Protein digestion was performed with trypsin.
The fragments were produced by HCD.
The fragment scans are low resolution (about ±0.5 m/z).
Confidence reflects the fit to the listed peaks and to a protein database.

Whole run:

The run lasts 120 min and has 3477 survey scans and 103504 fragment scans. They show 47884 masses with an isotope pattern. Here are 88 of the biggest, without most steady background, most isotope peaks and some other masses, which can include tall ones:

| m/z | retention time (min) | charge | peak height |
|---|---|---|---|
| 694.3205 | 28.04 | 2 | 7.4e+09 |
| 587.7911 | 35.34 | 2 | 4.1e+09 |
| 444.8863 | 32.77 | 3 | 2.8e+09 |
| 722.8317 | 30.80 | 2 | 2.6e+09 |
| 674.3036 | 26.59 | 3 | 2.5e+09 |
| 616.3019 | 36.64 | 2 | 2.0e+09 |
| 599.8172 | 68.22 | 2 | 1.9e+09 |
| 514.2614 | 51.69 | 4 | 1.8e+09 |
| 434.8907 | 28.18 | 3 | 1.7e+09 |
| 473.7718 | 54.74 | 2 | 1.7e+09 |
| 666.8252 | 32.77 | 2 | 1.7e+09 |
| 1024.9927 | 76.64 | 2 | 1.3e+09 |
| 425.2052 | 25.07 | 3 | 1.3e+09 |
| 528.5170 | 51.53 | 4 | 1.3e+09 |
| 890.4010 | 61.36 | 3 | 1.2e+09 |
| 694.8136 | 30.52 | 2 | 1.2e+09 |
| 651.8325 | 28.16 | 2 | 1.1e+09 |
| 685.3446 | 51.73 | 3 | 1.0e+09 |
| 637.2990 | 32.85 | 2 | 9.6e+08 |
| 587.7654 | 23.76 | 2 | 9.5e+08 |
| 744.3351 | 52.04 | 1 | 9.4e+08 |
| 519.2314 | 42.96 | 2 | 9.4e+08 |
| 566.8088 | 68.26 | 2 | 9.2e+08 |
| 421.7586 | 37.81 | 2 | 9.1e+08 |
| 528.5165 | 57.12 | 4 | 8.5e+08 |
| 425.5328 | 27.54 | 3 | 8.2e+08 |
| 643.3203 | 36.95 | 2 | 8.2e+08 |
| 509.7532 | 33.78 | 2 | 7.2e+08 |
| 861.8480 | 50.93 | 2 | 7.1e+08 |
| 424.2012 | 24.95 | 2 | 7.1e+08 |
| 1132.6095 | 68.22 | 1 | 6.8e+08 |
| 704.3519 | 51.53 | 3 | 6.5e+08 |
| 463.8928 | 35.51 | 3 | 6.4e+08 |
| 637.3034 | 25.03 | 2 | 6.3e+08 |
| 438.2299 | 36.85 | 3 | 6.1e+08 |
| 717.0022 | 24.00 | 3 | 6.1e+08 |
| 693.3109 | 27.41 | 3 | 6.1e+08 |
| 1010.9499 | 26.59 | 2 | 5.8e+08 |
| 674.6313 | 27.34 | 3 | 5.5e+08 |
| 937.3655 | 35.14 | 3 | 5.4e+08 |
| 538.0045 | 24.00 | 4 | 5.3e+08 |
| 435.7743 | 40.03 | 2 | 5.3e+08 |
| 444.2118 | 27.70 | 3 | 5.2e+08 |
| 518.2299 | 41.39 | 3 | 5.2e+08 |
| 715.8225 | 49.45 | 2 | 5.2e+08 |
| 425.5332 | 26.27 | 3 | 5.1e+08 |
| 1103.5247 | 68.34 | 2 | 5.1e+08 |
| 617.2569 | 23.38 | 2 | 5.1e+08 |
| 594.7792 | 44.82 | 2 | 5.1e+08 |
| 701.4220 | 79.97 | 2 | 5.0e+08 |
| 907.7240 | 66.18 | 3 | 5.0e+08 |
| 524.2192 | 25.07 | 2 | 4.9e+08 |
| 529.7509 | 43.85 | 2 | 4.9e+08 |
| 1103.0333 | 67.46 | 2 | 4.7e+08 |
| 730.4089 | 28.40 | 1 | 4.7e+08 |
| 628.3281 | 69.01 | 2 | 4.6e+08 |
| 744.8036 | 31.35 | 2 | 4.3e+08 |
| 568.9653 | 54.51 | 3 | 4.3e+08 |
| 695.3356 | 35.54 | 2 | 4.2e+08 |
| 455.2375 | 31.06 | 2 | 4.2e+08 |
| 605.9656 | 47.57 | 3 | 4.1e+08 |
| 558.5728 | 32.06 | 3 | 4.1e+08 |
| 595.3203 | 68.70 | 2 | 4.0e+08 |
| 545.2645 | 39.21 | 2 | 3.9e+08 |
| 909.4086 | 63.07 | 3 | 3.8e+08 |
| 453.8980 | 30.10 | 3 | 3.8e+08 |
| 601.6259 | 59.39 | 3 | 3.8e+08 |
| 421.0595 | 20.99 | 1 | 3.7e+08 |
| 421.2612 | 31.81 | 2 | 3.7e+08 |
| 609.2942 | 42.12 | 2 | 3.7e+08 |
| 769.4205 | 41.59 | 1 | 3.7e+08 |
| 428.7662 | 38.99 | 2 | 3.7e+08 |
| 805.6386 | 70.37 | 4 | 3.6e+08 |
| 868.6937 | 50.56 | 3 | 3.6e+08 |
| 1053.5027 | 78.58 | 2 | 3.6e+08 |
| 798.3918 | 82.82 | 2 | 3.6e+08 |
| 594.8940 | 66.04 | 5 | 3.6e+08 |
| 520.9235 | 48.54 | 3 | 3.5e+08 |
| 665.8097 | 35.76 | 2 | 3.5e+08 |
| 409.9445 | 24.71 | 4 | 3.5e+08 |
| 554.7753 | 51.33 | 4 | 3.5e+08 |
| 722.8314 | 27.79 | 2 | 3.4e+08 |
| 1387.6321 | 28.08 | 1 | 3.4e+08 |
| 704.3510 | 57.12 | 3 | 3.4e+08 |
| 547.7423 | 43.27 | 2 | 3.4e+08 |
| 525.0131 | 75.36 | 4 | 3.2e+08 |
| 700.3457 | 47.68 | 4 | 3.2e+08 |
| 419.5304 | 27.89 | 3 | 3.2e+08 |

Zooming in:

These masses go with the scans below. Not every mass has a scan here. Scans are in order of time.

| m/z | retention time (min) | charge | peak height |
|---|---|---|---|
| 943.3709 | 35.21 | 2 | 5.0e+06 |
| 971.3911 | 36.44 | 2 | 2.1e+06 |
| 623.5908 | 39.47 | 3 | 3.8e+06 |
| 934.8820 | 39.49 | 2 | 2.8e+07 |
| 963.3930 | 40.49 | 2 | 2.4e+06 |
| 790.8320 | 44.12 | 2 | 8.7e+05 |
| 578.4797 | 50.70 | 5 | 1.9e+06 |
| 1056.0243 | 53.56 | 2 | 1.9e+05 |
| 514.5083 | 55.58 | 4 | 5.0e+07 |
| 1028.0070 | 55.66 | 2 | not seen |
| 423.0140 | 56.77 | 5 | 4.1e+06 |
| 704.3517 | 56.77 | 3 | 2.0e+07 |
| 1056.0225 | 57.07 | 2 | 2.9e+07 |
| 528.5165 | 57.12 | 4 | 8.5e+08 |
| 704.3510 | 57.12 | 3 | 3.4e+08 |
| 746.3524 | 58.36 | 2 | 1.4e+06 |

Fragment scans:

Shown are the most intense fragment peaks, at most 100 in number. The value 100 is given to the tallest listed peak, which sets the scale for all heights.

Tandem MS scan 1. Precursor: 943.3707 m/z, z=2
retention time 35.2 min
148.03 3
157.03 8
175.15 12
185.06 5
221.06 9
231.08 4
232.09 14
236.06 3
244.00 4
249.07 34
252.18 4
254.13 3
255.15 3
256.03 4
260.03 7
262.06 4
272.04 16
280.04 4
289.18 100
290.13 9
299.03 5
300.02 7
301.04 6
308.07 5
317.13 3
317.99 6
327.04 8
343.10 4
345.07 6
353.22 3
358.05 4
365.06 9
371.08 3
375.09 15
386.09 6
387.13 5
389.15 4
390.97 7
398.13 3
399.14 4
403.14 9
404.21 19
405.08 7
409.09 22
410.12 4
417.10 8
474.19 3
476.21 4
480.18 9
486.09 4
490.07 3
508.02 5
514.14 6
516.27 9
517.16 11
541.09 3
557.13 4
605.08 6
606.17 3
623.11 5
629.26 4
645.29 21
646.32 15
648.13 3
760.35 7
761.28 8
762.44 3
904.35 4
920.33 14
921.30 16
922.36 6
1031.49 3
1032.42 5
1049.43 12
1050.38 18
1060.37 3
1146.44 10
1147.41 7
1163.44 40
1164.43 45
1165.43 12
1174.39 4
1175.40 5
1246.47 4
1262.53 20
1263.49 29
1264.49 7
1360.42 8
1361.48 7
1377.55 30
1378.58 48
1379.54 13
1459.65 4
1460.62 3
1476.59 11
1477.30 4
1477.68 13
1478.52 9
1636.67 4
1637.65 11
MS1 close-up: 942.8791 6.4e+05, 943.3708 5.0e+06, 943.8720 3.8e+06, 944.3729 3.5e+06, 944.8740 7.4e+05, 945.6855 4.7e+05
Sequence: M(ox)TC(cam)VDVNEC(cam)DELN(deam)NR
Est. probability: 0.85
Other contenders: M(ox)TC(cam)VDVNEC(cam)DELNN(deam)R, probability 0.10
Localization is not certain.
Matched peaks (top candidate): y1-H2O+ at 157.03, y1+ at 175.15, a2+ at 221.06, b2-H2O+ at 231.08, b2-NH3+ at 232.09, b2+ at 249.07, y2-NH3+ at 272.04, y2+ at 289.18, y3-H2O+ at 386.09, y3+ at 404.21, y3+ isotope at 405.08, b3+ at 409.09, b3+ isotope at 410.12, a4+ at 480.18, b4-H2O+ at 490.07, y4+ at 517.16, b5+ at 623.11, y5-NH3+ at 629.26, y5+ at 646.32, y6+ at 761.28, y6+ isotope at 762.44, y7-NH3+ at 904.35, y7+ at 921.30, y7+ isotope at 922.36, y8-H2O+ at 1032.42, y8+ at 1050.38, y9-H2O+ at 1146.44, y9+ at 1164.43, y9+ isotope at 1165.43, y10-NH3+ at 1246.47, y10+ at 1263.49, y10+ isotope at 1264.49, y11+ at 1378.58, y11+ isotope at 1379.54, y12-H2O+ at 1459.65, y12+ at 1477.68, y12+ isotope at 1478.52, y13+ at 1637.65

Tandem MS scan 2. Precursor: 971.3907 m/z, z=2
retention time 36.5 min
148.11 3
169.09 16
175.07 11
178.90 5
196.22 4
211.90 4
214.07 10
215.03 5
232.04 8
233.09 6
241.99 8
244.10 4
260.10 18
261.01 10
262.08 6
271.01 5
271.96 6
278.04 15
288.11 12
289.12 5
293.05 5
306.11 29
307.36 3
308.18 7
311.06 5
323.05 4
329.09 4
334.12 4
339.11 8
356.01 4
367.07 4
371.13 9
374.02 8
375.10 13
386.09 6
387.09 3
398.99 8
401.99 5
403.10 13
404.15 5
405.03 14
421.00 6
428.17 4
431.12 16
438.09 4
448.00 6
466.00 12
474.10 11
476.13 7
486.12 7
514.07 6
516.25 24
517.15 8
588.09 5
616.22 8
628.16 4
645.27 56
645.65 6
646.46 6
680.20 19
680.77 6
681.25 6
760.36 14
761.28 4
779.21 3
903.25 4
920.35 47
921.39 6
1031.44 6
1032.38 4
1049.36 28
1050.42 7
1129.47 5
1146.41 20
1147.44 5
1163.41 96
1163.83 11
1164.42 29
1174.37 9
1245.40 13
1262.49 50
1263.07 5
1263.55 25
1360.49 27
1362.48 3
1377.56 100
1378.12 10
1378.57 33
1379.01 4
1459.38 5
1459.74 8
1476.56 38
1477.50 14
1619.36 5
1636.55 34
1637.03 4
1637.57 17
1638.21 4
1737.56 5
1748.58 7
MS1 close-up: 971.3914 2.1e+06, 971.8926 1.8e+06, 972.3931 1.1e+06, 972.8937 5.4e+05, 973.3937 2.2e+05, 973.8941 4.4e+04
Sequence: (cam)-M(ox)TC(cam)VDVNEC(cam)DELNNR
Est. probability: 0.85
Matched peaks: y1+ at 175.07, a2+ at 278.04, b2-H2O+ at 288.11, b2+ at 306.11, y3-NH3+ at 386.09, y3+ at 403.10, a3+ at 438.09, b3-H2O+ at 448.00, b3+ at 466.00, y4+ at 516.25, y4+ isotope at 517.15, y5+ at 645.27, b5+ at 680.20, y6+ at 760.36, b6+ at 779.21, y7-NH3+ at 903.25, y7+ at 920.35, y7+ isotope at 921.39, y8-H2O+ at 1031.44, y8+ at 1049.36, y8+ isotope at 1050.42, y9-NH3+ at 1146.41, y9-NH3+ isotope at 1147.44, y9+ at 1163.41, y10-NH3+ at 1245.40, y10+ at 1262.49, y11-NH3+ at 1360.49, y11+ at 1377.56, y12+ at 1476.56, y12+ isotope at 1477.50, y13+ at 1636.55

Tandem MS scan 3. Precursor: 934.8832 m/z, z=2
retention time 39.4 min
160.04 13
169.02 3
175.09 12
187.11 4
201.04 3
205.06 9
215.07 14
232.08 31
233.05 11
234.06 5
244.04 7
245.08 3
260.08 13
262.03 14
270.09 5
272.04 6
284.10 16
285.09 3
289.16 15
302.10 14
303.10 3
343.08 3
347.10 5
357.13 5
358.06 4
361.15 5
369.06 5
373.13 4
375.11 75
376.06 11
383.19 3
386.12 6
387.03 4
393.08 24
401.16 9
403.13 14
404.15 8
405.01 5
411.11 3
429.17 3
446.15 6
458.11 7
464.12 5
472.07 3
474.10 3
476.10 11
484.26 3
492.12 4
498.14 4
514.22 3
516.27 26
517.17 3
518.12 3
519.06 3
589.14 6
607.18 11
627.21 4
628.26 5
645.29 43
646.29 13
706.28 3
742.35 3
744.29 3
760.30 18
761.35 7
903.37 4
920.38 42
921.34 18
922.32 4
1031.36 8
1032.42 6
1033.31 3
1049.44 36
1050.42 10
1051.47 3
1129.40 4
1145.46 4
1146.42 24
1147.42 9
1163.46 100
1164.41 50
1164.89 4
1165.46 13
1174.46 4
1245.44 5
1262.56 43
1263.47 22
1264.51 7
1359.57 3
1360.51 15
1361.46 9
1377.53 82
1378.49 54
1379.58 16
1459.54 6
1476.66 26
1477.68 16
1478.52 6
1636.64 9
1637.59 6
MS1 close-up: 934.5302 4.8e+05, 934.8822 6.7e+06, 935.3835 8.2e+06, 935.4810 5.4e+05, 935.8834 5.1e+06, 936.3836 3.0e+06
Against scan 2, this peptide measures about 73.02 Da lighter. Shared peaks include that scan's y6+, y7+, y8+, y9+, y10+, y11+, y12+ and y13+. Moved by the same mass: scan 2's b2+ to 233.05, b3+ to 393.08, b5+ to 607.18, b6+ to 706.28.
Sequence: MTC(cam)VDVNEC(cam)DELNNR
Est. probability: 0.99
Matched peaks: y1+ at 175.09, a2+ at 205.06, b2-H2O+ at 215.07, b2+ at 233.05, y2-NH3+ at 272.04, y2+ at 289.16, b3-H2O+ at 375.11, b3-H2O+ isotope at 376.06, y3-NH3+ at 386.12, b3+ at 393.08, y3+ at 403.13, a4+ at 464.12, b4-H2O+ at 474.10, b4+ at 492.12, y4+ at 516.27, y4+ isotope at 517.17, b5-H2O+ at 589.14, b5+ at 607.18, y5-H2O+ at 627.21, y5-NH3+ at 628.26, y5+ at 645.29, y5+ isotope at 646.29, b6+ at 706.28, y6-H2O+ at 742.35, y6+ at 760.30, y6+ isotope at 761.35, y7-NH3+ at 903.37, y7+ at 920.38, y7+ isotope at 921.34, y8-H2O+ at 1031.36, y8+ at 1049.44, y8+ isotope at 1050.42, y9-H2O+ at 1145.46, y9-NH3+ at 1146.42, y9-NH3+ isotope at 1147.42, y9+ at 1163.46, y9+ isotope at 1164.41, y10-NH3+ at 1245.44, y10+ at 1262.56, y10+ isotope at 1263.47, y11-H2O+ at 1359.57, y11-NH3+ at 1360.51, y11-NH3+ isotope at 1361.46, y11+ at 1377.53, y11+ isotope at 1378.49, y12-NH3+ at 1459.54, y12+ at 1476.66, y12+ isotope at 1477.68, y13+ at 1636.64, y13+ isotope at 1637.59

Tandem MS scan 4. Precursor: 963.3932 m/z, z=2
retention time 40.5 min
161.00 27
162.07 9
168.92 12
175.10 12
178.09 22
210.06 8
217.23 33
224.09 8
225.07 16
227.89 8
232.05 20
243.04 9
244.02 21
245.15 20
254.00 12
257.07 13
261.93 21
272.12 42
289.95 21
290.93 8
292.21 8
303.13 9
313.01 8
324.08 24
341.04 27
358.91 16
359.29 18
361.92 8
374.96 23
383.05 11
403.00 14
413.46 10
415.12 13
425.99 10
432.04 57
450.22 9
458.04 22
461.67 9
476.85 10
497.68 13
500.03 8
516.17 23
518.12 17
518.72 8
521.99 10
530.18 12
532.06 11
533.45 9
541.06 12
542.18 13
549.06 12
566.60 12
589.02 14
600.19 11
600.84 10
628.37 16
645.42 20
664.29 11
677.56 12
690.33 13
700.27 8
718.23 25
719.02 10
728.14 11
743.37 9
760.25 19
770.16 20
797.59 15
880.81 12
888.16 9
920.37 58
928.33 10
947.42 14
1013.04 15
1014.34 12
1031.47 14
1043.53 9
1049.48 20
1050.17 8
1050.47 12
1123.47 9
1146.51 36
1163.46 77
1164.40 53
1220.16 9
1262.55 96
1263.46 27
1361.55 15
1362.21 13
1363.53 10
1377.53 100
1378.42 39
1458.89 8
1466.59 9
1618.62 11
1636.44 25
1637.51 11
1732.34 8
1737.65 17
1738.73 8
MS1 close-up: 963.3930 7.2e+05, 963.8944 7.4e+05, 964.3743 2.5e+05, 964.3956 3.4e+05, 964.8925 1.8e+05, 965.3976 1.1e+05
Against scan 3, this peptide measures about 57.02 Da heavier. Recurring here: that scan's y5+, y6+, y7+, y8+, y9+, y10+, y11+ and y13+. Moved by the same mass: that scan's b2+ to 289.95, b3+ to 450.22, b4+ to 549.06, b5+ to 664.29.
Sequence: (cam)-MTC(cam)VDVNEC(cam)DELNNR
Est. probability: 0.65
Other contenders: M(cam)TC(cam)VDVNEC(cam)DELNNR, probability 0.25
Localization is not certain.
Matched peaks (top candidate): a1+ at 161.00, y1+ at 175.10, b2-H2O+ at 272.12, b2+ at 289.95, y3+ at 403.00, b3-H2O+ at 432.04, b3+ at 450.22, y4+ at 516.17, b4+ at 549.06, y5-NH3+ at 628.37, y5+ at 645.42, b5+ at 664.29, y6-NH3+ at 743.37, y6+ at 760.25, y7+ at 920.37, y8+ at 1049.48, y9-NH3+ at 1146.51, y9+ at 1163.46, y9+ isotope at 1164.40, y10+ at 1262.55, y11+ at 1377.53, y11+ isotope at 1378.42, y13-H2O+ at 1618.62, y13+ at 1636.44, y14+ at 1737.65, y14+ isotope at 1738.73

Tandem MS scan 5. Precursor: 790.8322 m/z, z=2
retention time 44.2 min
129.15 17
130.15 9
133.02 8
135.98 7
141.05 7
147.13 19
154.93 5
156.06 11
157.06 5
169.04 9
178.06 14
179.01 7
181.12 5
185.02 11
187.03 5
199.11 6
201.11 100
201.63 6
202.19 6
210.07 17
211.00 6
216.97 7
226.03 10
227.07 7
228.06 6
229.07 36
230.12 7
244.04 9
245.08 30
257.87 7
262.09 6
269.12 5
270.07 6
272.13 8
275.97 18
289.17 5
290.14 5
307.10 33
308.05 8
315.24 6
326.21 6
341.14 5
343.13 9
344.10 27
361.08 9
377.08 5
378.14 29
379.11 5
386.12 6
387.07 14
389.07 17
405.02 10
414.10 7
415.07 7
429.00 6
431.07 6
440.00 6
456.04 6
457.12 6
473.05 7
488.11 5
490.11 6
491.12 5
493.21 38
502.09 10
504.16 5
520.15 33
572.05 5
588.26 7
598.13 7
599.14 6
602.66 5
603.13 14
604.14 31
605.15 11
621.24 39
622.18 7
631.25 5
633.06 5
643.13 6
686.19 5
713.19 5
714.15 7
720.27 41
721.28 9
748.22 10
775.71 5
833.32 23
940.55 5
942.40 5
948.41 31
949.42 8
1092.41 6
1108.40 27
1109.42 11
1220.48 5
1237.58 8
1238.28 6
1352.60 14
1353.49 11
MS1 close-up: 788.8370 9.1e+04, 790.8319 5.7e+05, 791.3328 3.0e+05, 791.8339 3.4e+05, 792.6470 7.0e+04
Sequence: DIDEC(cam)DIVQDAC(cam)K
Est. probability: 0.99
Matched peaks: y1-H2O+ at 129.15, y1+ at 147.13, a2+ at 201.11, b2+ at 229.07, y2-H2O+ at 289.17, y2+ at 307.10, b3-H2O+ at 326.21, b3+ at 344.10, y3-NH3+ at 361.08, y3+ at 378.14, y3+ isotope at 379.11, b4+ at 473.05, y4+ at 493.21, y5-H2O+ at 603.13, y5+ at 621.24, y5+ isotope at 622.18, b5+ at 633.06, y6+ at 720.27, y6+ isotope at 721.28, b6+ at 748.22, y7+ at 833.32, b8-H2O+ at 942.40, y8+ at 948.41, y8+ isotope at 949.42, y9+ at 1108.40, y9+ isotope at 1109.42, y10-NH3+ at 1220.48, y10+ at 1237.58, y11+ at 1352.60, y11+ isotope at 1353.49

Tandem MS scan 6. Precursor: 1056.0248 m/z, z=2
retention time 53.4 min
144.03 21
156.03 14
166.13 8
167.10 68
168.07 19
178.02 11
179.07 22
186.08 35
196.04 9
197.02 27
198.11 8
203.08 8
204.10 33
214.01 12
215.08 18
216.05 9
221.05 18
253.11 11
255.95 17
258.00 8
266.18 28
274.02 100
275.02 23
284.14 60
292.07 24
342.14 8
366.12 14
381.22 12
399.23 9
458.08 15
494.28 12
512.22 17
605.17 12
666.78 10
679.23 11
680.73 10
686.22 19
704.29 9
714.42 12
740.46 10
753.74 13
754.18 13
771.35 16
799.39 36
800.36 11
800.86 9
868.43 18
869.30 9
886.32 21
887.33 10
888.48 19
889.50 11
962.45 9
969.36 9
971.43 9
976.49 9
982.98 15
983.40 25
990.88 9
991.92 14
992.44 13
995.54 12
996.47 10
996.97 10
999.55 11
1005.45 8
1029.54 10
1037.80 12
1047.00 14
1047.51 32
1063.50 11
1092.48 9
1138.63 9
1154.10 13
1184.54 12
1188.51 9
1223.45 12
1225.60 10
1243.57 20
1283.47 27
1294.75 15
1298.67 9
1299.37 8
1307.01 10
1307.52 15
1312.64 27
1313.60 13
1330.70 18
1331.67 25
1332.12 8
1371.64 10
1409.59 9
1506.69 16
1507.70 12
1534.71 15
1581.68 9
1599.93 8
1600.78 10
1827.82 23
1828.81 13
Sequence: LSQEFH(cam)SLEDKLDLDHK
Est. probability: 0.90
Matched peaks: y2-H2O+ at 266.18, y2+ at 284.14, y3+ at 399.23, b4+ at 458.08, y4-H2O+ at 494.28, y4+ at 512.22, b5+ at 605.17, y6+ at 740.46, a6+ at 771.35, b6+ at 799.39, b6+ isotope at 800.36, y7+ at 868.43, b7+ at 886.32, b7+ isotope at 887.33, a8+ at 971.43, y8+ at 983.40, b8+ or y16++ at 999.55, parent-H2O++ at 1047.00, y10+ at 1225.60, b10+ at 1243.57, y11+ at 1312.64, y11+ isotope at 1313.60, b11+ at 1371.64, y12+ at 1506.69, y12+ isotope at 1507.70, b13-H2O+ at 1581.68, b15+ at 1827.82, b15+ isotope at 1828.81

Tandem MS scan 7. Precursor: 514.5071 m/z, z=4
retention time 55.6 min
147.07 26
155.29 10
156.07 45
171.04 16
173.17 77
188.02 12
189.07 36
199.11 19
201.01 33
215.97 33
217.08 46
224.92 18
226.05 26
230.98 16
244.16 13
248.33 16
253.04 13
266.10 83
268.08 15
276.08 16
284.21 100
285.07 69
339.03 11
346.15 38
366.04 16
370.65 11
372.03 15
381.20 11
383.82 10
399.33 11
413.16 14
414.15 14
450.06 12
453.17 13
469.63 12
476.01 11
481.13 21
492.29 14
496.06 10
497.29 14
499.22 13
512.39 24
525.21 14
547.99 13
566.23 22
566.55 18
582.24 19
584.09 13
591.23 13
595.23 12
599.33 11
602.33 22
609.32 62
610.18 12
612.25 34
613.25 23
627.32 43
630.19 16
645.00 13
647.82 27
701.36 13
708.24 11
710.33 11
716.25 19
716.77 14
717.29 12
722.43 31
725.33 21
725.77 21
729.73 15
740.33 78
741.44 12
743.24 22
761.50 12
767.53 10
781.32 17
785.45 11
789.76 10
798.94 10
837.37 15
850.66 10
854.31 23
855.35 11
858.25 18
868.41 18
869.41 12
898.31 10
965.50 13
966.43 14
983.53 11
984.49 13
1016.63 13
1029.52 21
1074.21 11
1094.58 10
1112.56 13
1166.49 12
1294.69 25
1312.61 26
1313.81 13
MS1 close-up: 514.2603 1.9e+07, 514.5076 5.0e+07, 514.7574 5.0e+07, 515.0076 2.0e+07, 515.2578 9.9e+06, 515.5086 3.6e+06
Against scan 6, this peptide measures about 56.04 Da lighter. Shared peaks include that scan's y2+, y3+, y4+, y6+, y7+, y8+ and y11+. Shifted by that mass: that scan's b6+ to 743.24.
Sequence: LSQ(deam)EFHSLEDKLDLDHK
Est. probability: 0.95
Matched peaks: y1+ at 147.07, a2+ at 173.17, b2+ at 201.01, y2-H2O+ at 266.10, y2+ at 284.21, y3+ at 399.33, y8++ at 492.29, y4+ at 512.39, y5+ at 627.32, y12++ or b6-H2O+ at 725.33, y6+ at 740.33, y6+ isotope at 741.44, b6+ at 743.24, y13++ at 798.94, y7+ at 868.41, y7+ isotope at 869.41, y8+ at 983.53, y9+ at 1112.56, y11+ at 1312.61, y11+ isotope at 1313.81

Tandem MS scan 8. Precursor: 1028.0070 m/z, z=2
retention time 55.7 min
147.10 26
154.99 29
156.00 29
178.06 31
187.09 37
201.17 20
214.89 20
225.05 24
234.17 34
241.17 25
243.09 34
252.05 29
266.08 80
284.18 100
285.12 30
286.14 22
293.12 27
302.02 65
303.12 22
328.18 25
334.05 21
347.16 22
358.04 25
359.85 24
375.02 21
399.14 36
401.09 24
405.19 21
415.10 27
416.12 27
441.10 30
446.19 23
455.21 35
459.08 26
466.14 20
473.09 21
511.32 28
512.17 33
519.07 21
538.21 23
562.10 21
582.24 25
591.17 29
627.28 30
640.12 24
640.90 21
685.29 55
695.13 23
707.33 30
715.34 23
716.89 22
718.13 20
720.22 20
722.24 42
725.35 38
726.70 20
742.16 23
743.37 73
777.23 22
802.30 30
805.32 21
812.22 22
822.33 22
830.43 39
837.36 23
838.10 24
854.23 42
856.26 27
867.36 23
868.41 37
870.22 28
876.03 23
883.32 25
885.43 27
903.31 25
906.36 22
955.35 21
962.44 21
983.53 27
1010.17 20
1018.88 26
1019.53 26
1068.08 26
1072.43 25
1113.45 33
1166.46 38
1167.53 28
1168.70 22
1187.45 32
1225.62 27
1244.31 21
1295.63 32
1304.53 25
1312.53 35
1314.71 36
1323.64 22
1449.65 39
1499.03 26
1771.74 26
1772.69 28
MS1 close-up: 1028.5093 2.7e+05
Same neutral mass as scan 7, at another charge and at about the same time. Recurring here: that scan's y1+, y2+, y3+, y4+, y5+, y7+, y8+ and y11+.
Sequence: LSQ(deam)EFHSLEDKLDLDHK
Est. probability: 0.95
Matched peaks: y1+ at 147.10, b2+ at 201.17, y2-H2O+ at 266.08, y2+ at 284.18, a3+ at 302.02, y3+ at 399.14, b4-H2O+ at 441.10, b4+ at 459.08, y4+ at 512.17, y5+ at 627.28, y12++ or b6-H2O+ at 725.35, b6+ at 743.37, a7+ at 802.30, b7-H2O+ at 812.22, b7+ at 830.43, y7+ at 868.41, y8+ at 983.53, parent-H2O++ at 1018.88, b9+ at 1072.43, b10+ at 1187.45, y10+ at 1225.62, y11+ at 1312.53, y12+ at 1449.65, b15+ at 1771.74, b15+ isotope at 1772.69

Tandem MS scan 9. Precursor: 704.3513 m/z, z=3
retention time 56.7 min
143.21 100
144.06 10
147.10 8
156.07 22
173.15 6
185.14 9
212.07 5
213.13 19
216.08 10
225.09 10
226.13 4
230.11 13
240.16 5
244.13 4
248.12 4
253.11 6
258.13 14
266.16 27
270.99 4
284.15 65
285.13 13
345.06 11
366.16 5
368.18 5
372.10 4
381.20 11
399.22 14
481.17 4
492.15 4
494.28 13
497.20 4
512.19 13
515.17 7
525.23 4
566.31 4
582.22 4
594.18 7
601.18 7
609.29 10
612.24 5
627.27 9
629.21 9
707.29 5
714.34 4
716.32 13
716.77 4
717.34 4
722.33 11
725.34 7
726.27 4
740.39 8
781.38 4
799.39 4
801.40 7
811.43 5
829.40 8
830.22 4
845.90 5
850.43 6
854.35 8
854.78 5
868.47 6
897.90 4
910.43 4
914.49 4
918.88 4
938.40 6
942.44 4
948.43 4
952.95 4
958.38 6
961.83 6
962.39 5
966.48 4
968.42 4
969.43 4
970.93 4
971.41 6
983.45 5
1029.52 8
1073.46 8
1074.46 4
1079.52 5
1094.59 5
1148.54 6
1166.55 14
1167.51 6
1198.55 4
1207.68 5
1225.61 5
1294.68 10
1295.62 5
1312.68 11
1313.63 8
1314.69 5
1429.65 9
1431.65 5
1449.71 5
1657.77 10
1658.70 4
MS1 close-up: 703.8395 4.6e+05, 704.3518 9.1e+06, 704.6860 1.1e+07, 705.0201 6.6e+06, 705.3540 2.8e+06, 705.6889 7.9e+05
Same neutral mass as scan 6, in a different charge state, but 3 min later. A modification may sit on another residue here, which would move the fragments between the two sites. Recurring here: that scan's b6+, y2+, y3+, y4+, y6+, y7+, y10+ and y11+.
Sequence: (cam)-LSQEFHSLEDKLDLDHK
Est. probability: 0.90
Matched peaks: y1+ at 147.10, a2+ at 230.11, b2-H2O+ at 240.16, b2+ at 258.13, y2-H2O+ at 266.16, y2+ at 284.15, b3-H2O+ at 368.18, y3-H2O+ at 381.20, y3+ at 399.22, y4-H2O+ at 494.28, b4-H2O+ at 497.20, y4+ at 512.19, b4+ at 515.17, y5-H2O+ at 609.29, y5+ at 627.27, y12-H2O++ at 716.32, y6-H2O+ at 722.33, y12++ at 725.34, y6+ at 740.39, b6-H2O+ at 781.38, b6+ at 799.39, y7-H2O+ at 850.43, y7+ at 868.47, b15++ at 914.49, y8-NH3+ at 966.48, y16++ at 970.93, y10+ at 1225.61, y11-H2O+ at 1294.68, y11+ at 1312.68, y11+ isotope at 1313.63, y12+ at 1449.71

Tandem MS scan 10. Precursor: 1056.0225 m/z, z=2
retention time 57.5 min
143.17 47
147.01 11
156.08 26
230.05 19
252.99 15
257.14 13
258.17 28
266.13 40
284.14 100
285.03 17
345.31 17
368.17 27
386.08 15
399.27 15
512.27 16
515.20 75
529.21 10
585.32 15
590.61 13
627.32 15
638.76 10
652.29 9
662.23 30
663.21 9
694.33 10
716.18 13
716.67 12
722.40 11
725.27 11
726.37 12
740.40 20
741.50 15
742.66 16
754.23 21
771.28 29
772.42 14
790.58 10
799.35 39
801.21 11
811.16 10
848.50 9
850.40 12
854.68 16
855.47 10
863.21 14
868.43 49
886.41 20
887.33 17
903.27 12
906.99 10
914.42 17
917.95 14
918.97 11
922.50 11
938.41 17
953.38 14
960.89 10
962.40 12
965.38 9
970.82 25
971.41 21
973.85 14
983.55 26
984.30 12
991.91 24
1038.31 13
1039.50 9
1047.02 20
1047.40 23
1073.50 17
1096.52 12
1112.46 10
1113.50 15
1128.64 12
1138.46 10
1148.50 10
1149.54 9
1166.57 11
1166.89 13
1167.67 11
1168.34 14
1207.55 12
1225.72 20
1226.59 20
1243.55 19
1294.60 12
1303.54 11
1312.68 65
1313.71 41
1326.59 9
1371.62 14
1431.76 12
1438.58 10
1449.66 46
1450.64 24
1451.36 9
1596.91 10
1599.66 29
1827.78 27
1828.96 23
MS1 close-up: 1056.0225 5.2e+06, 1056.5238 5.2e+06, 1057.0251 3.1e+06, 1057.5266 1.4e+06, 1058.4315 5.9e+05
Same neutral mass as scan 9, at another charge. Recurring here: scan 9's y3+, y4+, y5+, y6+, y7+, y10+, y11+ and y12+.
Sequence: (cam)-LSQEFHSLEDKLDLDHK
Est. probability: 0.90
Matched peaks: a1+ at 143.17, y1+ at 147.01, a2+ at 230.05, b2+ at 258.17, y2-H2O+ at 266.13, y2+ at 284.14, b3-H2O+ at 368.17, b3+ at 386.08, y3+ at 399.27, y4+ at 512.27, b4+ at 515.20, y5+ at 627.32, b5+ at 662.23, b5+ isotope at 663.21, y6+ at 740.40, a6+ at 771.28, b6+ at 799.35, y7-H2O+ at 850.40, y7+ at 868.43, b7+ at 886.41, a8+ or y16++ at 971.41, y8+ at 983.55, parent-H2O++ at 1047.02, y9+ at 1112.46, y10-H2O+ at 1207.55, y10+ at 1225.72, b10+ at 1243.55, y11-H2O+ at 1294.60, y11+ at 1312.68, y11+ isotope at 1313.71, b11+ at 1371.62, y12+ at 1449.66, y12+ isotope at 1450.64, b13+ at 1599.66, b15+ at 1827.78, b15+ isotope at 1828.96

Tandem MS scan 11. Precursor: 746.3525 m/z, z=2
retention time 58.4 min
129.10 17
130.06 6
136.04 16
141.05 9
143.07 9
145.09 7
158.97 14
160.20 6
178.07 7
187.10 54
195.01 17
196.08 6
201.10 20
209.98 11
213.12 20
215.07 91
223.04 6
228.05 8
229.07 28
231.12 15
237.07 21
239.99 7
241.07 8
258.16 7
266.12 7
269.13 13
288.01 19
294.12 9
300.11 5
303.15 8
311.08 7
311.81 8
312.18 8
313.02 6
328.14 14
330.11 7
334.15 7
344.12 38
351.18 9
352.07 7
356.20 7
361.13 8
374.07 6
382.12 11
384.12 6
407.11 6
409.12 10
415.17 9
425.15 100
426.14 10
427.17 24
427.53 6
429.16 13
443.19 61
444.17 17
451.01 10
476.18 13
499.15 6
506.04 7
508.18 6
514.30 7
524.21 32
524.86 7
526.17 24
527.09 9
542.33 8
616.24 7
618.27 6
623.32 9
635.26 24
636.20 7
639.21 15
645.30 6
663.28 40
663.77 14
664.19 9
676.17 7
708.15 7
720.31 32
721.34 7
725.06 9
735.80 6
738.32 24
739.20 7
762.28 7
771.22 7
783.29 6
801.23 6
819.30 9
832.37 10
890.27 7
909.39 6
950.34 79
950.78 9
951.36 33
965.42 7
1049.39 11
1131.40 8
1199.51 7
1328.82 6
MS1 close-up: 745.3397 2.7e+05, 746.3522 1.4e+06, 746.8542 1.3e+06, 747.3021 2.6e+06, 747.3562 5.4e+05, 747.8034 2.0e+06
Sequence: VDIDVPDVDVHGPD
Est. probability: 0.99
Matched peaks: a2+ at 187.10, b2+ at 215.07, y2+ at 231.12, y3+ at 288.01, a3+ at 300.11, b3+ at 328.14, y4-H2O+ at 407.11, a4+ at 415.17, y4+ at 425.15, y4+ isotope at 426.14, y8++ at 427.17, b4+ at 443.19, b4+ isotope at 444.17, y9++ at 476.18, a5+ at 514.30, y5+ at 524.21, b5+ at 542.33, y6+ or b6+ at 639.21, y7+ at 738.32, y7+ isotope at 739.20, y9+ at 950.34, y10+ at 1049.39

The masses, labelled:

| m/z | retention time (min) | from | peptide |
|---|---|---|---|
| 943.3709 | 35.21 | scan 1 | M(ox)TC(cam)VDVNEC(cam)DELN(deam)NR (site uncertain) |
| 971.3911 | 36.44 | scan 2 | (cam)-M(ox)TC(cam)VDVNEC(cam)DELNNR |
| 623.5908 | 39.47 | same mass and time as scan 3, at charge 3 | MTC(cam)VDVNEC(cam)DELNNR |
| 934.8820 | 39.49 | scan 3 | MTC(cam)VDVNEC(cam)DELNNR |
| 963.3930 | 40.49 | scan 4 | (cam)-MTC(cam)VDVNEC(cam)DELNNR (site uncertain) |
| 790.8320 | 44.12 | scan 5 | DIDEC(cam)DIVQDAC(cam)K |
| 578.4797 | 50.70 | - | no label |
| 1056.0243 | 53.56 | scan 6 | LSQEFH(cam)SLEDKLDLDHK |
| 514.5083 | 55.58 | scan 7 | LSQ(deam)EFHSLEDKLDLDHK |
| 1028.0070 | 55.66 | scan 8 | LSQ(deam)EFHSLEDKLDLDHK |
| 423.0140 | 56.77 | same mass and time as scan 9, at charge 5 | (cam)-LSQEFHSLEDKLDLDHK |
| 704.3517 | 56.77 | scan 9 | (cam)-LSQEFHSLEDKLDLDHK |
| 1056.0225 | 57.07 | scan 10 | (cam)-LSQEFHSLEDKLDLDHK |
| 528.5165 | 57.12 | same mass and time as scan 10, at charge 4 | (cam)-LSQEFHSLEDKLDLDHK |
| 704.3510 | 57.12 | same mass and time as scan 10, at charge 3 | (cam)-LSQEFHSLEDKLDLDHK |
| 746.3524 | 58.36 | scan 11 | VDIDVPDVDVHGPD |